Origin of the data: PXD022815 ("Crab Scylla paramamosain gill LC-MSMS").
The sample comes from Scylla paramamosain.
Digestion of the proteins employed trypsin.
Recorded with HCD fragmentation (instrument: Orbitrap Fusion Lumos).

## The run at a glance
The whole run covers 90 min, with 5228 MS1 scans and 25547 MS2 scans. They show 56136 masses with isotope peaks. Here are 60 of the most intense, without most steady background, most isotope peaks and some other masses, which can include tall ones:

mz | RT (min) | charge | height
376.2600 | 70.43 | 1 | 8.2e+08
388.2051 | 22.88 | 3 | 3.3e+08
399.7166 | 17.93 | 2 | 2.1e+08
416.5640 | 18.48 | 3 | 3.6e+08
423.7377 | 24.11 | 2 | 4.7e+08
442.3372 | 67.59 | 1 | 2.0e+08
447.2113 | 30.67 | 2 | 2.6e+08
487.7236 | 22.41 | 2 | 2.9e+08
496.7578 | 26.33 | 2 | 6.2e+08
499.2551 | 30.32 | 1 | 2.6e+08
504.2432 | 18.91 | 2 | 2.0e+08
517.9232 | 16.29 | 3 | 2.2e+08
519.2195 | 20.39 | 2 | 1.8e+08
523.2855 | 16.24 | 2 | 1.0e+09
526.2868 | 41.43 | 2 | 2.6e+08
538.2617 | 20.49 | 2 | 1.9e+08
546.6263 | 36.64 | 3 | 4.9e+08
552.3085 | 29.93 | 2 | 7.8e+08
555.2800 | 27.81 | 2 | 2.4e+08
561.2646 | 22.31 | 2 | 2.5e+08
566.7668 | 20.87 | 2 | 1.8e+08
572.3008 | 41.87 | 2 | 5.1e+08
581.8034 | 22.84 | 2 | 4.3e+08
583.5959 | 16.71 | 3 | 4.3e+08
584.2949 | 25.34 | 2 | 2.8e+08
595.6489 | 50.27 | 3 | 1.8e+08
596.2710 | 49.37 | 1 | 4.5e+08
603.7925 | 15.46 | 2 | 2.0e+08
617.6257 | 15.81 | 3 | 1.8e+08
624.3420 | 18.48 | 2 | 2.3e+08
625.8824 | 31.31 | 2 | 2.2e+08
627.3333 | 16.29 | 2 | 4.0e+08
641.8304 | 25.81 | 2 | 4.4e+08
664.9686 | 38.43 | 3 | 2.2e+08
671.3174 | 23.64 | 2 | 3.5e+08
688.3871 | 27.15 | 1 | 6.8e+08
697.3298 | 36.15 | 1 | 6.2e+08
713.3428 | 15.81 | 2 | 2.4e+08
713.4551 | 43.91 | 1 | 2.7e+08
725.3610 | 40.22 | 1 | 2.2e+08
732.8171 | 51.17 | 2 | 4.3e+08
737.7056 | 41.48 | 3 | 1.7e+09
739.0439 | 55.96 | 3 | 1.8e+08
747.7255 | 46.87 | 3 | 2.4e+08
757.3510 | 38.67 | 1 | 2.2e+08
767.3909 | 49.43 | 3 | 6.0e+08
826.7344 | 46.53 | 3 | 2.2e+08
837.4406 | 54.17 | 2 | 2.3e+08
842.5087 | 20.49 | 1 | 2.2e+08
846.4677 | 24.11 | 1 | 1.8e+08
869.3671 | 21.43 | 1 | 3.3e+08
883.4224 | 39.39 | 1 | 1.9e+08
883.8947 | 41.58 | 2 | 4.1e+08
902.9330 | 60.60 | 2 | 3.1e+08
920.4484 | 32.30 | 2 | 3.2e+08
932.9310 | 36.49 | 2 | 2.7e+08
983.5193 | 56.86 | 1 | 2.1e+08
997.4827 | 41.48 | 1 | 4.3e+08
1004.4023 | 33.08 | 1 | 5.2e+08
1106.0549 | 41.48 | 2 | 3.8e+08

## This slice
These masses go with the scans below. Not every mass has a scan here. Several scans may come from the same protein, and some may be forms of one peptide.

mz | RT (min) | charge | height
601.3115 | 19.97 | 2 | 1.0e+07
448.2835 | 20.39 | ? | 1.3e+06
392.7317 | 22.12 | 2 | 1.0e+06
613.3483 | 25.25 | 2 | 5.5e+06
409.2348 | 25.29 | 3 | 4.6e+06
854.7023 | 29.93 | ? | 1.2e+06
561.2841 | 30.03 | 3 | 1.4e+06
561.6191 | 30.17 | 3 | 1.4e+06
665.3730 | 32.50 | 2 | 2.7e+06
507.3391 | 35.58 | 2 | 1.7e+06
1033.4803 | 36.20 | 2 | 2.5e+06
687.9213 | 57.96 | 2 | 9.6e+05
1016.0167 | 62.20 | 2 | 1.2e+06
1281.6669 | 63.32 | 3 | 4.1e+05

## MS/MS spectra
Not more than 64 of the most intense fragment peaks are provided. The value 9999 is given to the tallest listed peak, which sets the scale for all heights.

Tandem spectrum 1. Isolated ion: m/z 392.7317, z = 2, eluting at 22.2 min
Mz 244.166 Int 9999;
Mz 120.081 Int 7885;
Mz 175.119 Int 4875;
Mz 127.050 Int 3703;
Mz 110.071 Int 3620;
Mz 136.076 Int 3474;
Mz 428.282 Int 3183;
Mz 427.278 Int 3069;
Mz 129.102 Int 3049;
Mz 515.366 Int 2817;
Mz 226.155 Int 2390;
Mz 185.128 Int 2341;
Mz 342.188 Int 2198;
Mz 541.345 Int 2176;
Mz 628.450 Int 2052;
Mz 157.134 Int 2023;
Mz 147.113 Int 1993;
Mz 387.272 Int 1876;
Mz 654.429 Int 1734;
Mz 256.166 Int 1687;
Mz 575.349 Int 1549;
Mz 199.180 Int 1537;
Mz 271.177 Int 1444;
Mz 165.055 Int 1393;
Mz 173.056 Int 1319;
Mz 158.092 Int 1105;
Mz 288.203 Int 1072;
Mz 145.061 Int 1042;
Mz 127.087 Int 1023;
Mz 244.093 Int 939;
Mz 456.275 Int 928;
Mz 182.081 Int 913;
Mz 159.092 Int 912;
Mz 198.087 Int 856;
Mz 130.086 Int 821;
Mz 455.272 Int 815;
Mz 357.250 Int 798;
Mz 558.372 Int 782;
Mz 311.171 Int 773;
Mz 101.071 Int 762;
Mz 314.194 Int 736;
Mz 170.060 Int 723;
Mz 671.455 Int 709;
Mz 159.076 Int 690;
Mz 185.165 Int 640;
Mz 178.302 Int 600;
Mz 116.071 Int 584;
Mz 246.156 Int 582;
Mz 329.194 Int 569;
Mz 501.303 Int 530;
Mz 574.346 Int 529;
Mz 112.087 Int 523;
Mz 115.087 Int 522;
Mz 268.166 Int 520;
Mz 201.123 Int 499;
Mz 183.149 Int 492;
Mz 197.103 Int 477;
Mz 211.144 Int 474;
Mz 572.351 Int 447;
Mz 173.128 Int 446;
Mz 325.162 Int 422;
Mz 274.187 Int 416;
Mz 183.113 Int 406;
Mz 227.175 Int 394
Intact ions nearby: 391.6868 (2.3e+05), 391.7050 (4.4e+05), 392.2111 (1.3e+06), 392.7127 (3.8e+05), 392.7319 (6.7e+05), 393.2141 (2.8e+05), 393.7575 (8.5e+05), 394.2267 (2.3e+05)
Hits:
  GDALALPK, 99%
Fragment matches: 129.10 [y(1)-H2O], 130.09 [y(1)-NH3], 145.06 [a(2)], 147.11 [y(1)], 173.06 [b(2)], 226.16 [y(2)-H2O], 244.09 [b(3)], 244.17 [y(2)], 256.17 [ALA internal], 357.25 [y(3)]

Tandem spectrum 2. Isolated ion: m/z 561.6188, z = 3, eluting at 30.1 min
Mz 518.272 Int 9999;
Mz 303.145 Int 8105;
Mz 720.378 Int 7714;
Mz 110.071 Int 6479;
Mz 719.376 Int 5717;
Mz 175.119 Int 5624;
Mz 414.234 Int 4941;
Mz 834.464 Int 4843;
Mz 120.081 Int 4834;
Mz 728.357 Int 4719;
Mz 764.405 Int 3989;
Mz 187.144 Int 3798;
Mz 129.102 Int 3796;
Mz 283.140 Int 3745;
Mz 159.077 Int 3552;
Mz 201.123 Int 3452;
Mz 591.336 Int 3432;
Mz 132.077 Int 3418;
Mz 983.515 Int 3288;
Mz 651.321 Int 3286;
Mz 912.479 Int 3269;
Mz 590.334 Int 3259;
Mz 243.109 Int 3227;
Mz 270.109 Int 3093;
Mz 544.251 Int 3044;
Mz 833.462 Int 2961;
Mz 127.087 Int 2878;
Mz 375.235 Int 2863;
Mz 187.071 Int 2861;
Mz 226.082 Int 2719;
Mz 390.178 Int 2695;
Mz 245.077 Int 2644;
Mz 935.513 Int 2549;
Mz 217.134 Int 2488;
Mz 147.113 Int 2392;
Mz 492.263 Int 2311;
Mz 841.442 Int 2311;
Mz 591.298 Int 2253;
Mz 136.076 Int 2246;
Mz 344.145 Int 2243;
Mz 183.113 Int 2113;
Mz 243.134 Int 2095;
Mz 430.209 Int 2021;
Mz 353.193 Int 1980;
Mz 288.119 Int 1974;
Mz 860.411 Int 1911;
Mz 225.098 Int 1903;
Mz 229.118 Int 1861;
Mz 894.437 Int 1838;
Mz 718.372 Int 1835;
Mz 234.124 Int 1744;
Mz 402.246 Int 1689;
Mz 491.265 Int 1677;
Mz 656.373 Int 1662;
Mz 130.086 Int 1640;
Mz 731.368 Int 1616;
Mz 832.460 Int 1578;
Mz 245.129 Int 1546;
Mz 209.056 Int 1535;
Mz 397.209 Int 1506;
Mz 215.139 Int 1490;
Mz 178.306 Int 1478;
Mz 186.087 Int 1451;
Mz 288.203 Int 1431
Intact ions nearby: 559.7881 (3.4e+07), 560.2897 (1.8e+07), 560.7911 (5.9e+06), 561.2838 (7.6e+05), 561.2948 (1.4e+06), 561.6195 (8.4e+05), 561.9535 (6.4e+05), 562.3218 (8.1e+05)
Hits:
  NQVEDIAALHDDTLK via the M+1 peak, 99%
Fragment matches: 110.07 [imm(H)], 129.10 [y(1)-H2O], 130.09 [y(1)-NH3], 147.11 [y(1)], 225.10 [b(2)-H2O], 226.08 [b(2)-NH3], 243.11 [b(2)], 344.15 [VED internal], 492.26 [y(9)^2], 591.30 [y(5)], 720.38 [y(13)^2], 728.36 [y(6)], 841.44 [y(7)], 912.48 [y(8)], 983.52 [y(9)]

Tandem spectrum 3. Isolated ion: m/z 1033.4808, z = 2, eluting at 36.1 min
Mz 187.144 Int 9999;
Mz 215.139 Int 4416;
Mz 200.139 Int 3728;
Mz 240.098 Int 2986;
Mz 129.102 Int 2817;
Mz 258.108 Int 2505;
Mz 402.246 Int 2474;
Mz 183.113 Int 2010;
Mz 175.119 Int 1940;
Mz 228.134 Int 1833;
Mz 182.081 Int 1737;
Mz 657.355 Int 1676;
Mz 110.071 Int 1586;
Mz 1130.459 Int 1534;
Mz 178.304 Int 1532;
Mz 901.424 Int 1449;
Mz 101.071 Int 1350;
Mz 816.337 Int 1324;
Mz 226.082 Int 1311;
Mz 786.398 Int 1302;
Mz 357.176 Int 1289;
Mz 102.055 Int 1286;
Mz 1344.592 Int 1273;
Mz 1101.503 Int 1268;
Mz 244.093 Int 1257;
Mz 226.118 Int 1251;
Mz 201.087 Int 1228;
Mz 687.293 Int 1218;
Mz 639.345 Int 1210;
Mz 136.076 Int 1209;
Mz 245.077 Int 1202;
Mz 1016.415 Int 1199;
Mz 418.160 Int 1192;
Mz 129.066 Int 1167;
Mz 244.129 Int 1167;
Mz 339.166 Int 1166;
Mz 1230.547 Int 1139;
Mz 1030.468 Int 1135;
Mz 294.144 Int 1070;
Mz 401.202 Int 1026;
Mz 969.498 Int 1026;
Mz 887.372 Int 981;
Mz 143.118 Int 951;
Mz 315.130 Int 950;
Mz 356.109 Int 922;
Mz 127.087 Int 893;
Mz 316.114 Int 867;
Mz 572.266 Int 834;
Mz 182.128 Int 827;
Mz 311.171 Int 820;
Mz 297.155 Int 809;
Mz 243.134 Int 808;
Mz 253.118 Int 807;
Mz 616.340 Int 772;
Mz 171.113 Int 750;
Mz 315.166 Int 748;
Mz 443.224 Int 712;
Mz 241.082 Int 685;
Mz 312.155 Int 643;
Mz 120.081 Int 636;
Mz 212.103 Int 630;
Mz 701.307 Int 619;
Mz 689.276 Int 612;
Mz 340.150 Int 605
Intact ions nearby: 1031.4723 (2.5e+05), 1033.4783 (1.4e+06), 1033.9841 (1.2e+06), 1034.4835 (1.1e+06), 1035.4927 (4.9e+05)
Hits:
  TLADKQEDEAENIEQVAY, 99%
Fragment matches: 101.07 [imm(Q)], 102.06 [imm(E)], 136.08 [imm(Y)], 182.08 [y(1)], 187.14 [a(2)], 215.14 [b(2)], 253.12 [y(2)], 315.13 [AEN internal], 315.17 [ADK internal], 316.11 [DEA internal], 339.17 [ENI-H2O internal], 357.18 [ENI internal], 401.20 [b(4)], 443.22 [ADKQ internal], 639.35 [b(6)-H2O], 657.36 [b(6)], 786.40 [b(7)], 901.42 [b(8)], 1030.47 [b(9)], 1101.50 [b(10)], 1230.55 [b(11)], 1344.59 [b(12)]

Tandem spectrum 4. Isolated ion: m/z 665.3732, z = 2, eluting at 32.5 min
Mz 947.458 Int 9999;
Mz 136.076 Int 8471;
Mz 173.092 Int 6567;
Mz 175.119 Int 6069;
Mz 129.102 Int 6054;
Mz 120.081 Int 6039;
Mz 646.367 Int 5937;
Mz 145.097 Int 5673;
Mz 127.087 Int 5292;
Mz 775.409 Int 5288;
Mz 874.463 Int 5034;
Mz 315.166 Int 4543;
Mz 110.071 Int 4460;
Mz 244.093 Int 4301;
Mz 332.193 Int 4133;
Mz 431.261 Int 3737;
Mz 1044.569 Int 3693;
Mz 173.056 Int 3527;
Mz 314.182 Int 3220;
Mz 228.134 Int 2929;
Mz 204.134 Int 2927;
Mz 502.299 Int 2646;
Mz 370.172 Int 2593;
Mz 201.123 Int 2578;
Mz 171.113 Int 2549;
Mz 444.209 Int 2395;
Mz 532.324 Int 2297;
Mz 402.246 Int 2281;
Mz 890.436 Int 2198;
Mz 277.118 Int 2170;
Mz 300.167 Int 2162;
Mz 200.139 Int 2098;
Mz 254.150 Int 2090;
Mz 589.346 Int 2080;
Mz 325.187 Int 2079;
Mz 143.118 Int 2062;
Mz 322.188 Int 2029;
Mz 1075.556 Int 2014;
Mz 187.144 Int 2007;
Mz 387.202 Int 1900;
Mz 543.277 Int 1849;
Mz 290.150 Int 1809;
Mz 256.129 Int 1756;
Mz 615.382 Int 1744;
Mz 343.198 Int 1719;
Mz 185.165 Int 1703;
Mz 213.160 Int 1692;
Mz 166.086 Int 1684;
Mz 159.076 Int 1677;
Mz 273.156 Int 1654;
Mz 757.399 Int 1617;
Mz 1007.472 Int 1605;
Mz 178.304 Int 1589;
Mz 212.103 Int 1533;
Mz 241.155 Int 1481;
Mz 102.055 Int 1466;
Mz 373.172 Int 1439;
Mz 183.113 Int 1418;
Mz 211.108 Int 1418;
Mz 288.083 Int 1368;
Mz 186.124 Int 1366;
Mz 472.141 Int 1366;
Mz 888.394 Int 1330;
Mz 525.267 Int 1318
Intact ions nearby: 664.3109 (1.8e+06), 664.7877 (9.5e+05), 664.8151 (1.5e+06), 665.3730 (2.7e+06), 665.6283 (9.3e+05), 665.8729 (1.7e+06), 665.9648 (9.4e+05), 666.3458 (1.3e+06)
Hits:
  TAIGLGSDLAVQGK, 99%
Fragment matches: 129.10 [y(1)-H2O], 145.10 [a(2)], 173.09 [b(2)], 186.12 [y(2)-H2O], 204.13 [y(2)], 228.13 [GLG internal], 314.18 [y(3)-H2O], 315.17 [y(3)-NH3], 325.19 [b(4)-H2O], 332.19 [y(3)], 343.20 [b(4)], 373.17 [LGSD internal], 431.26 [y(4)], 502.30 [y(5)], 615.38 [y(6)], 874.46 [y(9)], 1044.57 [y(11)]

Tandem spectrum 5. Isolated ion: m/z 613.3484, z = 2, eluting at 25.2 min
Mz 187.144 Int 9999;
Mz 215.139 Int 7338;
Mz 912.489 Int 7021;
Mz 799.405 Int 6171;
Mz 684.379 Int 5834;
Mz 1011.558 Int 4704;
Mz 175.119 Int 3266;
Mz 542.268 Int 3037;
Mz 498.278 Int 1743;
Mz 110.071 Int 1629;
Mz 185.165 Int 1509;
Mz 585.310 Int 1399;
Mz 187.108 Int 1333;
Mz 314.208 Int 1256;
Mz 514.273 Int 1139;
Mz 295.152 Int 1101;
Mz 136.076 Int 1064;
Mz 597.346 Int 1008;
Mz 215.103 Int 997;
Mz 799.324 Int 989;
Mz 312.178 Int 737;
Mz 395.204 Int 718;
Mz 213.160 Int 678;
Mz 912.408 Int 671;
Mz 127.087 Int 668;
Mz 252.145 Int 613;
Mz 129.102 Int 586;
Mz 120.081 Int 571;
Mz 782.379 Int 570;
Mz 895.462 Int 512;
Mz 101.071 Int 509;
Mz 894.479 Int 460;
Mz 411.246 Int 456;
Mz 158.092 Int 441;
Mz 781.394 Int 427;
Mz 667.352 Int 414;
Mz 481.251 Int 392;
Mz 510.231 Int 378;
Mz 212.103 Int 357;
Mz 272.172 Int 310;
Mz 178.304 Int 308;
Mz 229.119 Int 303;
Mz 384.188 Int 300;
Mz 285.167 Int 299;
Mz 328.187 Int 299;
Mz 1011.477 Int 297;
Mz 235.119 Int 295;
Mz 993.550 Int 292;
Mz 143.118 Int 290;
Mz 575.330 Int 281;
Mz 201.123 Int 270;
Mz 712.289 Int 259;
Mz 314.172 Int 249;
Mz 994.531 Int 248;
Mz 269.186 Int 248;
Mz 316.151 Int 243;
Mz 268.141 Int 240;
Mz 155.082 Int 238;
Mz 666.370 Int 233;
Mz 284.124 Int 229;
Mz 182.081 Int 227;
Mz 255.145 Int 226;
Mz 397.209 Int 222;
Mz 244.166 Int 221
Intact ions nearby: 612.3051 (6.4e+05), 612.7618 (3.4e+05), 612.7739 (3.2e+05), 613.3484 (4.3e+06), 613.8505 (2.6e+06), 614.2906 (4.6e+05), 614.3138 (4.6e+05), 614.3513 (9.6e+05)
Hits:
  TLVLDSVSVHR, 99%
Fragment matches: 110.07 [imm(H)], 158.09 [y(1)-NH3], 175.12 [y(1)], 185.17 [LV-CO internal], 187.11 [SV internal], 187.14 [a(2)], 201.12 [LD-CO internal], 213.16 [LV internal], 215.14 [b(2)], 229.12 [LD internal], 295.15 [y(2)-NH3], 312.18 [y(2)], 314.21 [b(3)], 316.15 [LDS internal], 328.19 [VLD internal], 411.25 [y(3)], 481.25 [y(4)-NH3], 498.28 [y(4)], 597.35 [y(5)], 666.37 [y(6)-H2O], 667.35 [y(6)-NH3], 684.38 [y(6)], 781.39 [y(7)-H2O], 782.38 [y(7)-NH3], 799.41 [y(7)], 894.48 [y(8)-H2O], 895.46 [y(8)-NH3], 912.49 [y(8)], 993.55 [y(9)-H2O], 994.53 [y(9)-NH3], 1011.56 [y(9)]

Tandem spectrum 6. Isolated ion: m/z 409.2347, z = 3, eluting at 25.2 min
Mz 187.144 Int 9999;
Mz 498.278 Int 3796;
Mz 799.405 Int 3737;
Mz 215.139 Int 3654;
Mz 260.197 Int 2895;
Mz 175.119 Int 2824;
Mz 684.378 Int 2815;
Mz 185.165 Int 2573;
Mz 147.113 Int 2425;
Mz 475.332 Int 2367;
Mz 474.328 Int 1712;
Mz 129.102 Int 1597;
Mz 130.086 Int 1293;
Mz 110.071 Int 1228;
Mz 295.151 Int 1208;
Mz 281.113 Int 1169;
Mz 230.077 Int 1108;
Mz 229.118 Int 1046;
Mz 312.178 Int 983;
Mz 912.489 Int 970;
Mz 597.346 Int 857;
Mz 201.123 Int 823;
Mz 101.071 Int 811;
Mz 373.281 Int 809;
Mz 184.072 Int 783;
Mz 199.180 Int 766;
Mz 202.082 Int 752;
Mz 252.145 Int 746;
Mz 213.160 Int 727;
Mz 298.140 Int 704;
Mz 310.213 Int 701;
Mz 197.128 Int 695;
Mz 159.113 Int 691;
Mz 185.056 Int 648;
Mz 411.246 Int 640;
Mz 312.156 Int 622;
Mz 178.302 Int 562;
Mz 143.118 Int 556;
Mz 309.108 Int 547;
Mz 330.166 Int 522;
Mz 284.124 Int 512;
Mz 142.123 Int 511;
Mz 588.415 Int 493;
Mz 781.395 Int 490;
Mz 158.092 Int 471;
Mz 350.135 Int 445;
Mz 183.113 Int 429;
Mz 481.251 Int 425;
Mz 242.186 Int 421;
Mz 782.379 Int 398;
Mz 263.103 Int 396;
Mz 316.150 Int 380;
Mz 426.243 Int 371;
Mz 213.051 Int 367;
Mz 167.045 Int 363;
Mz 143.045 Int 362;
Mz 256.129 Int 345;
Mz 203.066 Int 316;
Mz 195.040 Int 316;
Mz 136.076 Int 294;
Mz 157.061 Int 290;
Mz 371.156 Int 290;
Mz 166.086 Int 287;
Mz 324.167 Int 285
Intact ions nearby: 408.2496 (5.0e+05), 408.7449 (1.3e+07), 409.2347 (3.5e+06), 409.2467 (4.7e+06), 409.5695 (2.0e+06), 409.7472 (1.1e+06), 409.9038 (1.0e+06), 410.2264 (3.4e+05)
Same neutral mass as scan 5, at another charge and at about the same time. Shared peaks include scan 5's y(1), y(2), y(3), y(4), y(5), y(6), y(7) and y(8).
Hits:
  TLVLDSVSVHR, 99%
Fragment matches: 110.07 [imm(H)], 158.09 [y(1)-NH3], 175.12 [y(1)], 185.06 [DS-H2O internal], 185.17 [LV-CO internal], 187.14 [a(2)], 197.13 [b(2)-H2O], 201.12 [LD-CO internal], 203.07 [DS internal], 213.16 [LV internal], 215.14 [b(2)], 229.12 [LD internal], 295.15 [y(2)-NH3], 298.14 [LDS-H2O internal], 312.18 [y(2)], 316.15 [LDS internal], 324.17 [SVH internal], 411.25 [y(3)], 481.25 [y(4)-NH3], 498.28 [y(4)], 597.35 [y(5)], 684.38 [y(6)], 781.40 [y(7)-H2O], 782.38 [y(7)-NH3], 799.41 [y(7)], 912.49 [y(8)]

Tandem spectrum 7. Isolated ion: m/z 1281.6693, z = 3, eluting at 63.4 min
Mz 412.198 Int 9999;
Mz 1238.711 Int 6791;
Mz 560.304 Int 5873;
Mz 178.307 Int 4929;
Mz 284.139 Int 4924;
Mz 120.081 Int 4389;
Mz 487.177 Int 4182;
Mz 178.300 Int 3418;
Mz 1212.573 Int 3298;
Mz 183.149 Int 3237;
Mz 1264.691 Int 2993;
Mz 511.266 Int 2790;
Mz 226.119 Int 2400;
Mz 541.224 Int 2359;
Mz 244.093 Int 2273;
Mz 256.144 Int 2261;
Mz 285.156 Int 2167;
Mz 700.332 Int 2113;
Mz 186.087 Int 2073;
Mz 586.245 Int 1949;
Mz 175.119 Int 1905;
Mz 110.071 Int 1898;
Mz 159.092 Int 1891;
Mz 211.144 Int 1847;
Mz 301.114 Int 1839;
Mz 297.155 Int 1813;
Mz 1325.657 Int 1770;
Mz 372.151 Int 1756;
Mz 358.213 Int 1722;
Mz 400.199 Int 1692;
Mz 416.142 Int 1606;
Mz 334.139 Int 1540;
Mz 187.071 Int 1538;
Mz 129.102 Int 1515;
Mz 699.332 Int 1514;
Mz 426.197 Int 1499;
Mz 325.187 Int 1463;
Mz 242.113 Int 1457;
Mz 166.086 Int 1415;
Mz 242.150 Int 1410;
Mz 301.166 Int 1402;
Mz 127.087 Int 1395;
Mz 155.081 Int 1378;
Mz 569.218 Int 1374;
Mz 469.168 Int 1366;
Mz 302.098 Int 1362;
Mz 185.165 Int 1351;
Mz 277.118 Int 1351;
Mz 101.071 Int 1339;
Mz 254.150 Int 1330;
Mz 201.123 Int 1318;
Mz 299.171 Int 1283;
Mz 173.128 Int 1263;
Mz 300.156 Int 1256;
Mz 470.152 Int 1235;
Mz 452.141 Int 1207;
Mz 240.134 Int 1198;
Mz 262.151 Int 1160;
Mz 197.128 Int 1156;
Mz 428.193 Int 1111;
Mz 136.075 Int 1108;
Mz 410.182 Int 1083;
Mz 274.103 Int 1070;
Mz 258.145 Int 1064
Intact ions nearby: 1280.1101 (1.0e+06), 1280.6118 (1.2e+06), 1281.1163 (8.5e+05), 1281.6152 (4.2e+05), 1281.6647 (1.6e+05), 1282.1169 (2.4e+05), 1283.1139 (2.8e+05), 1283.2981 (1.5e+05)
Hits:
  IGELGPQATTEDIIFEGAGLAISAPIFAQGNSLPSTQK via the M+1 peak, 50%
Fragment matches: 101.07 [imm(Q)], 120.08 [imm(F)], 129.10 [y(1)-H2O], 258.15 [y(2)-NH3], 300.16 [b(3)], 358.21 [y(3)-H2O], 560.30 [y(5)], 1212.57 [b(12)], 1325.66 [b(13)]

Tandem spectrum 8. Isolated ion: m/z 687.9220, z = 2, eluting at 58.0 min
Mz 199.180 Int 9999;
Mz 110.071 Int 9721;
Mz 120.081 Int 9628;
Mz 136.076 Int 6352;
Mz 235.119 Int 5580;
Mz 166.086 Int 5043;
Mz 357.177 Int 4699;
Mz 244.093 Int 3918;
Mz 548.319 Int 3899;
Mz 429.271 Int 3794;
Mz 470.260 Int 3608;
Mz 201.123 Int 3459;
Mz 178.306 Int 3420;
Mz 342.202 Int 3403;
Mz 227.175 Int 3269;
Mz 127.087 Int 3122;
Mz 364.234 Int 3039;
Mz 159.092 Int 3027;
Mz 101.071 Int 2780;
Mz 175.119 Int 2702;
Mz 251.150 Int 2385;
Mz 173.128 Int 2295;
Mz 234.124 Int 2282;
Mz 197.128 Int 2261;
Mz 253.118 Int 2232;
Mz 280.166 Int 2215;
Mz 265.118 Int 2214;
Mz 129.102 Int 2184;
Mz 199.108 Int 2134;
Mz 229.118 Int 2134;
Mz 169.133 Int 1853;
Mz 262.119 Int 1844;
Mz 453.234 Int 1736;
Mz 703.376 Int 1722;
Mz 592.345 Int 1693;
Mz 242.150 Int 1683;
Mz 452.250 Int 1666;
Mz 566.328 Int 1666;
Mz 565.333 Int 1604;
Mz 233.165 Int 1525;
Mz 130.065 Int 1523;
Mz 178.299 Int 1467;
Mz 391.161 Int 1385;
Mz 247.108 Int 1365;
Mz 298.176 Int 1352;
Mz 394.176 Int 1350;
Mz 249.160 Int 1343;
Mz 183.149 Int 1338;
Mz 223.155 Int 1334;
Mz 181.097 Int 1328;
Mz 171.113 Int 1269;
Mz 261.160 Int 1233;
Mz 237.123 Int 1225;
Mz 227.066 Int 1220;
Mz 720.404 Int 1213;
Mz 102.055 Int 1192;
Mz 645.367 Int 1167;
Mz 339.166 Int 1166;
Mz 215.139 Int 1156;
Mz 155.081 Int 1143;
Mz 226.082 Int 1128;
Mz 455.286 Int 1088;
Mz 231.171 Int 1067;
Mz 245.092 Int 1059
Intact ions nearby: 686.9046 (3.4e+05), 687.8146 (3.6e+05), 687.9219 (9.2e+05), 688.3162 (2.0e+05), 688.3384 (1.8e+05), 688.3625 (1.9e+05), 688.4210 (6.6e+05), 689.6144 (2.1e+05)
Hits:
  LLQDILIHPTVL, 70%
Fragment matches: 101.07 [imm(Q)], 110.07 [imm(H)], 199.18 [a(2)], 227.18 [b(2)], 231.17 [y(2)], 280.17 [PTV-H2O internal], 298.18 [PTV internal], 342.20 [DIL internal], 357.18 [LQD internal], 364.23 [LIH internal], 429.27 [y(4)], 452.25 [b(4)-H2O], 453.23 [b(4)-NH3], 455.29 [DILI internal], 470.26 [b(4)], 548.32 [y(5)-H2O], 565.33 [b(5)-H2O], 566.33 [y(5)]

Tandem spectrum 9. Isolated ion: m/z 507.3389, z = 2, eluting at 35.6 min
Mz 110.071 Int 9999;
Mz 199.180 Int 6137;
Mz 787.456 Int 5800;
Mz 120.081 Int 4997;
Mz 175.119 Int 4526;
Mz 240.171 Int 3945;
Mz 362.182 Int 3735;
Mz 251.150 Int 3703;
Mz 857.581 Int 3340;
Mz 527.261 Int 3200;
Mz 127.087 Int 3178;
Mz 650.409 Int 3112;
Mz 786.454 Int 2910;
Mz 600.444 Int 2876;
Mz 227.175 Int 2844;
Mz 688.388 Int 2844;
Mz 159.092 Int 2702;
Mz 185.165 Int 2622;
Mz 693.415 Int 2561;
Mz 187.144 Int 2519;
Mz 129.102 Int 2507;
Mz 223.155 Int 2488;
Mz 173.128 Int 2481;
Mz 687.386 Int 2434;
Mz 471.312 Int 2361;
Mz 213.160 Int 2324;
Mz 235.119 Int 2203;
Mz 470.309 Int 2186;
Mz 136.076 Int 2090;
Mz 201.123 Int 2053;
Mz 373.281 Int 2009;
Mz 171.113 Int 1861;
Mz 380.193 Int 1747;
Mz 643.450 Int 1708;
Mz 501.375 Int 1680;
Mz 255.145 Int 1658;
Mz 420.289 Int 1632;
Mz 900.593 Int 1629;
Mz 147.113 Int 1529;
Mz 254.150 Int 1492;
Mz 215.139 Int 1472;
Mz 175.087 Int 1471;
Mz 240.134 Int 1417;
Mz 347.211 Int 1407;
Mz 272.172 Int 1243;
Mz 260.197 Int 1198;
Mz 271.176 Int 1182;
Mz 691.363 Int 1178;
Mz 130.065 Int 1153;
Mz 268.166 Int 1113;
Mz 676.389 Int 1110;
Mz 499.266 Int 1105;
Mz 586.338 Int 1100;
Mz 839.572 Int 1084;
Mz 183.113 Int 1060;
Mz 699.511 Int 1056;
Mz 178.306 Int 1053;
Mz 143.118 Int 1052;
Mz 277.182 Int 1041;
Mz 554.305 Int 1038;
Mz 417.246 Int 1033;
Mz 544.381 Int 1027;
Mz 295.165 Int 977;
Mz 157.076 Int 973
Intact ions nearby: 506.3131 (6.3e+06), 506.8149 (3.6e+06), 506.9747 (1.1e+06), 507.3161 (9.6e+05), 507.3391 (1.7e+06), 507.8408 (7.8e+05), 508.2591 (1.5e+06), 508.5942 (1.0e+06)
Hits:
  IGTVVK(carb)LLK, 40%
Fragment matches: 129.10 [y(1)-H2O], 143.12 [a(2)], 147.11 [y(1)], 171.11 [b(2)], 254.15 [b(3)-H2O], 260.20 [y(2)], 373.28 [y(3)], 544.38 [y(4)], 643.45 [y(5)], 900.59 [y(8)]

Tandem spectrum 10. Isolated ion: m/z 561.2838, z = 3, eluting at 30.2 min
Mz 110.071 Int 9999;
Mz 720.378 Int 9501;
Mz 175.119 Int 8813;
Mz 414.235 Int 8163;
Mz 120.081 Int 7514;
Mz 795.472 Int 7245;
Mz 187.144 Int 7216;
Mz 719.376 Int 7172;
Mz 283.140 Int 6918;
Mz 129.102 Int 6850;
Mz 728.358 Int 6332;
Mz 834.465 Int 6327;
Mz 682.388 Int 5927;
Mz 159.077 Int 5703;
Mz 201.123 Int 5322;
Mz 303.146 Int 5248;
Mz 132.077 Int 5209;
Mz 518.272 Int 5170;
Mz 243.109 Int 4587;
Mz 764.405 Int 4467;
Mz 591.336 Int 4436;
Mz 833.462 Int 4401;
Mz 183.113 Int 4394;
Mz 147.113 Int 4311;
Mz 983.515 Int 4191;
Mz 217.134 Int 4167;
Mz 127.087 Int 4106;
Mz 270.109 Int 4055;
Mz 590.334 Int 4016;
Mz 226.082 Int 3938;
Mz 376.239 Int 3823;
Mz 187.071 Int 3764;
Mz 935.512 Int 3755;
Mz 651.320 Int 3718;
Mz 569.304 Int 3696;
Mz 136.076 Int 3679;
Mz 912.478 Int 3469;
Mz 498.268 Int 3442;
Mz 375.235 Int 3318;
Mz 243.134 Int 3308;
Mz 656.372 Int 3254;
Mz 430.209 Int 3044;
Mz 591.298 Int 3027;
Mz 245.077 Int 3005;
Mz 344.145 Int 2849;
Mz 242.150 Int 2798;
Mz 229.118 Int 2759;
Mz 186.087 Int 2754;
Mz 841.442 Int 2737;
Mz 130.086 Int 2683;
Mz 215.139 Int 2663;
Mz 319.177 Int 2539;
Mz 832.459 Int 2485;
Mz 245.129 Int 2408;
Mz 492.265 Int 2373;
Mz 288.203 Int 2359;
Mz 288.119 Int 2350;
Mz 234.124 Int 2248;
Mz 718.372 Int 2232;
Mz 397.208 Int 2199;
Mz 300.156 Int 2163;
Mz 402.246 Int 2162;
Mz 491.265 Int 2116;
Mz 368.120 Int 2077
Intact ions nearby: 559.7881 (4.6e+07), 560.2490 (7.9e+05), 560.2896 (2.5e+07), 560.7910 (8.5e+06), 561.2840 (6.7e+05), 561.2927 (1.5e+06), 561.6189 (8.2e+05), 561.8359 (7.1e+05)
Hits:
  NQVEDIAALHDDTLK, 99%
Fragment matches: 110.07 [imm(H)], 129.10 [y(1)-H2O], 130.09 [y(1)-NH3], 147.11 [y(1)], 226.08 [b(2)-NH3], 243.11 [b(2)], 300.16 [DIA internal], 344.15 [VED internal], 368.12 [HDD internal], 492.27 [y(9)^2], 591.30 [y(5)], 720.38 [y(13)^2], 728.36 [y(6)], 841.44 [y(7)], 912.48 [y(8)], 983.52 [y(9)]

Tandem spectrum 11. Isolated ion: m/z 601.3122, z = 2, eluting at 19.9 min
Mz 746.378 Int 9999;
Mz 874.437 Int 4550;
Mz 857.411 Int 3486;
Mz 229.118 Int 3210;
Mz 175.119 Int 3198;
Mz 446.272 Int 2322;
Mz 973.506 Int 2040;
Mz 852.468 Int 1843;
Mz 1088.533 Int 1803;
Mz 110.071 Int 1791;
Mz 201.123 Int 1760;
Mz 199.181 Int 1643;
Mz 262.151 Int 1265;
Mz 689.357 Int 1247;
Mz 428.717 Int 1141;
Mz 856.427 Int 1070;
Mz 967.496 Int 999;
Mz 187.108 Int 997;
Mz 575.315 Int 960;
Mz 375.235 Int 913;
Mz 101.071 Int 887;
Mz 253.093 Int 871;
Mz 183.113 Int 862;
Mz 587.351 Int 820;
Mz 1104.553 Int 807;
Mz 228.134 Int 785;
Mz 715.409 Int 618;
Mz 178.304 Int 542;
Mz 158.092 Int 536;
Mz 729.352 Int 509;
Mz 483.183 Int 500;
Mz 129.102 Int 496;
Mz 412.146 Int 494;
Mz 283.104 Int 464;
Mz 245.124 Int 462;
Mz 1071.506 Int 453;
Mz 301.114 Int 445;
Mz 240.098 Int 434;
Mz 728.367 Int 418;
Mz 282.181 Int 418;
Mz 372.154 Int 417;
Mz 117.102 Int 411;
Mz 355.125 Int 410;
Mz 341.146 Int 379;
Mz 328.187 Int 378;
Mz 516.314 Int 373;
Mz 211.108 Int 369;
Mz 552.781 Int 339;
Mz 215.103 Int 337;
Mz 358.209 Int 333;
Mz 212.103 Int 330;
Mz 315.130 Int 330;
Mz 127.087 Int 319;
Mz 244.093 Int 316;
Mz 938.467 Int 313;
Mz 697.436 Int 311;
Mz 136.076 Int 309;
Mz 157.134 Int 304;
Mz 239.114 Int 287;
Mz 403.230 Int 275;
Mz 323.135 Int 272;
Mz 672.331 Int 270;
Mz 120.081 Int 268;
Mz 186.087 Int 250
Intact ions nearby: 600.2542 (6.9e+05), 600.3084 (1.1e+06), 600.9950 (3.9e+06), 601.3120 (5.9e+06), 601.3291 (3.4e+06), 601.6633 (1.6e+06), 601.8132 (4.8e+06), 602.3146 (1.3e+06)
Hits:
  LDVQGNEALSR, 99%
Fragment matches: 101.07 [imm(Q)], 158.09 [y(1)-NH3], 175.12 [y(1)], 186.09 [QG internal], 187.11 [DV-CO internal], 201.12 [a(2)], 211.11 [b(2)-H2O], 215.10 [DV internal], 228.13 [VQ internal], 229.12 [b(2)], 244.09 [NE internal], 245.12 [y(2)-NH3], 262.15 [y(2)], 283.10 [GNE-H2O internal], 301.11 [GNE internal], 315.13 [NEA internal], 328.19 [b(3)], 358.21 [y(3)-NH3], 372.15 [GNEA internal], 375.24 [y(3)], 428.72 [y(8)-H2O^2], 446.27 [y(4)], 575.32 [y(5)], 672.33 [y(6)-NH3], 689.36 [y(6)], 728.37 [y(7)-H2O], 729.35 [y(7)-NH3], 746.38 [y(7)], 856.43 [y(8)-H2O], 857.41 [y(8)-NH3], 874.44 [y(8)], 973.51 [y(9)], 1071.51 [y(10)-NH3], 1088.53 [y(10)]

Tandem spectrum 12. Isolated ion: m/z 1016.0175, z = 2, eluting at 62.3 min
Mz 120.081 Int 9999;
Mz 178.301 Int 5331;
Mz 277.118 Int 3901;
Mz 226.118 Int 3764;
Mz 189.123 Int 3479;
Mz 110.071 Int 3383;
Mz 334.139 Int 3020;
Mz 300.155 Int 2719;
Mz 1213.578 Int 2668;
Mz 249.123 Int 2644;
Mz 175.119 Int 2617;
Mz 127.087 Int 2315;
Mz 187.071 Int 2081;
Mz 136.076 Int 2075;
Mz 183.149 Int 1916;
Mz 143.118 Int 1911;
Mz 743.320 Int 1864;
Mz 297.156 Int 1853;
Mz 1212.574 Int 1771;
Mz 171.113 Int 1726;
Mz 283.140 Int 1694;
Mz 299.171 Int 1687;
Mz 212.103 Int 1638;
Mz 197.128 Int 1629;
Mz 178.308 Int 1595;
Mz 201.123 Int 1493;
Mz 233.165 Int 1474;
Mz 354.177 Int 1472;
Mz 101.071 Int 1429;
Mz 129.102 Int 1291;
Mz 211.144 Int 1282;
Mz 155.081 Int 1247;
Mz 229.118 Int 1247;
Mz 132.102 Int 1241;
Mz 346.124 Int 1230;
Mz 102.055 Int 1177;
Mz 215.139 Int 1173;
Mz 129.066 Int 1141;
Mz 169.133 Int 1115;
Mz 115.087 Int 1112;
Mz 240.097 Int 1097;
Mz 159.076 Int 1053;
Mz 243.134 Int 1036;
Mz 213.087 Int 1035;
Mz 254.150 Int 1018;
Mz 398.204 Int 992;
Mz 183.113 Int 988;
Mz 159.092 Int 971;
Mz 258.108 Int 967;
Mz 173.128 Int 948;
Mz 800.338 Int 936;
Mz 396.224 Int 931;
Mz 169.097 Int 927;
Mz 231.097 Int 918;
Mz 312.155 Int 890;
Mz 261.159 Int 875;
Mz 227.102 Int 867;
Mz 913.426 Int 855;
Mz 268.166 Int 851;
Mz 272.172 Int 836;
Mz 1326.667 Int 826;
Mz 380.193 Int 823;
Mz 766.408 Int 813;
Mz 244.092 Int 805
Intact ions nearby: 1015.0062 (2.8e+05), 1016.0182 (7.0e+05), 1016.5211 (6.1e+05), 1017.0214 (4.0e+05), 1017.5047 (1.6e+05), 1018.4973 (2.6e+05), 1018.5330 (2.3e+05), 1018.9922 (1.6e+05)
Hits:
  IGELGPQATTEDIIFEGAGL, 80%
Fragment matches: 101.07 [imm(Q)], 102.06 [imm(E)], 120.08 [imm(F)], 132.10 [y(1)], 143.12 [a(2)], 171.11 [b(2)], 189.12 [y(2)], 240.10 [EGA-H2O internal], 258.11 [EGA internal], 268.17 [LGP internal], 283.14 [GPQ internal], 297.16 [PQA internal], 299.17 [y(4)-H2O], 300.16 [b(3)], 334.14 [FEG internal], 346.12 [TED internal], 354.18 [GPQA internal], 396.22 [LGPQ internal], 398.20 [PQAT internal], 766.41 [b(8)], 1212.57 [b(12)]

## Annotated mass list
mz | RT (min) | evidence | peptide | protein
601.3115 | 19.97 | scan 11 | LDVQGNEALSR | Laminin subunit gamma-1 (A0AAW0U5X4)
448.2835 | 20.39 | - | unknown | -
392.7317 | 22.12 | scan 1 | GDALALPK | Laminin subunit gamma-1 (A0AAW0U5X4)
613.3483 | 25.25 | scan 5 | TLVLDSVSVHR | Laminin subunit gamma-1 (A0AAW0U5X4)
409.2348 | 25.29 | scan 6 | TLVLDSVSVHR | Laminin subunit gamma-1 (A0AAW0U5X4)
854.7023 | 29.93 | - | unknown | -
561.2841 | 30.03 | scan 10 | NQVEDIAALHDDTLK | Laminin subunit gamma-1 (A0AAW0U5X4)
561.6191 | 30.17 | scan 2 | NQVEDIAALHDDTLK via the M+1 peak | Laminin subunit gamma-1 (A0AAW0U5X4)
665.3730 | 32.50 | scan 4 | TAIGLGSDLAVQGK | Laminin subunit gamma-1 (A0AAW0U5X4)
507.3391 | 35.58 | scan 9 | IGTVVK(carb)LLK (only a guess) | Laminin subunit gamma-1 (A0AAW0U5X4), if the peptide is right
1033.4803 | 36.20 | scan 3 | TLADKQEDEAENIEQVAY | Laminin subunit gamma-1 (A0AAW0U5X4)
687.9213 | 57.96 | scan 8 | LLQDILIHPTVL (uncertain) | Laminin subunit gamma-1 (A0AAW0U5X4), if the peptide is right
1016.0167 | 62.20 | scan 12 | IGELGPQATTEDIIFEGAGL (uncertain) | Laminin subunit gamma-1 (A0AAW0U5X4), if the peptide is right
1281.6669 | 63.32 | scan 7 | IGELGPQATTEDIIFEGAGLAISAPIFAQGNSLPSTQK via the M+1 peak (only a guess) | Laminin subunit gamma-1 (A0AAW0U5X4), if the peptide is right

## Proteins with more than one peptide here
- Scans 1, 2, 3, 4, 5, 6, 10 and 11: 6 peptides of Laminin subunit gamma-1 (O3P69_006102, A0AAW0U5X4). These scans cover residues 904-911, 1070-1080, 1158-1171, 1195-1205, 1229-1246 and 1278-1292 of its 1654 residues. Scans 7, 8, 9 and 12 may belong here too.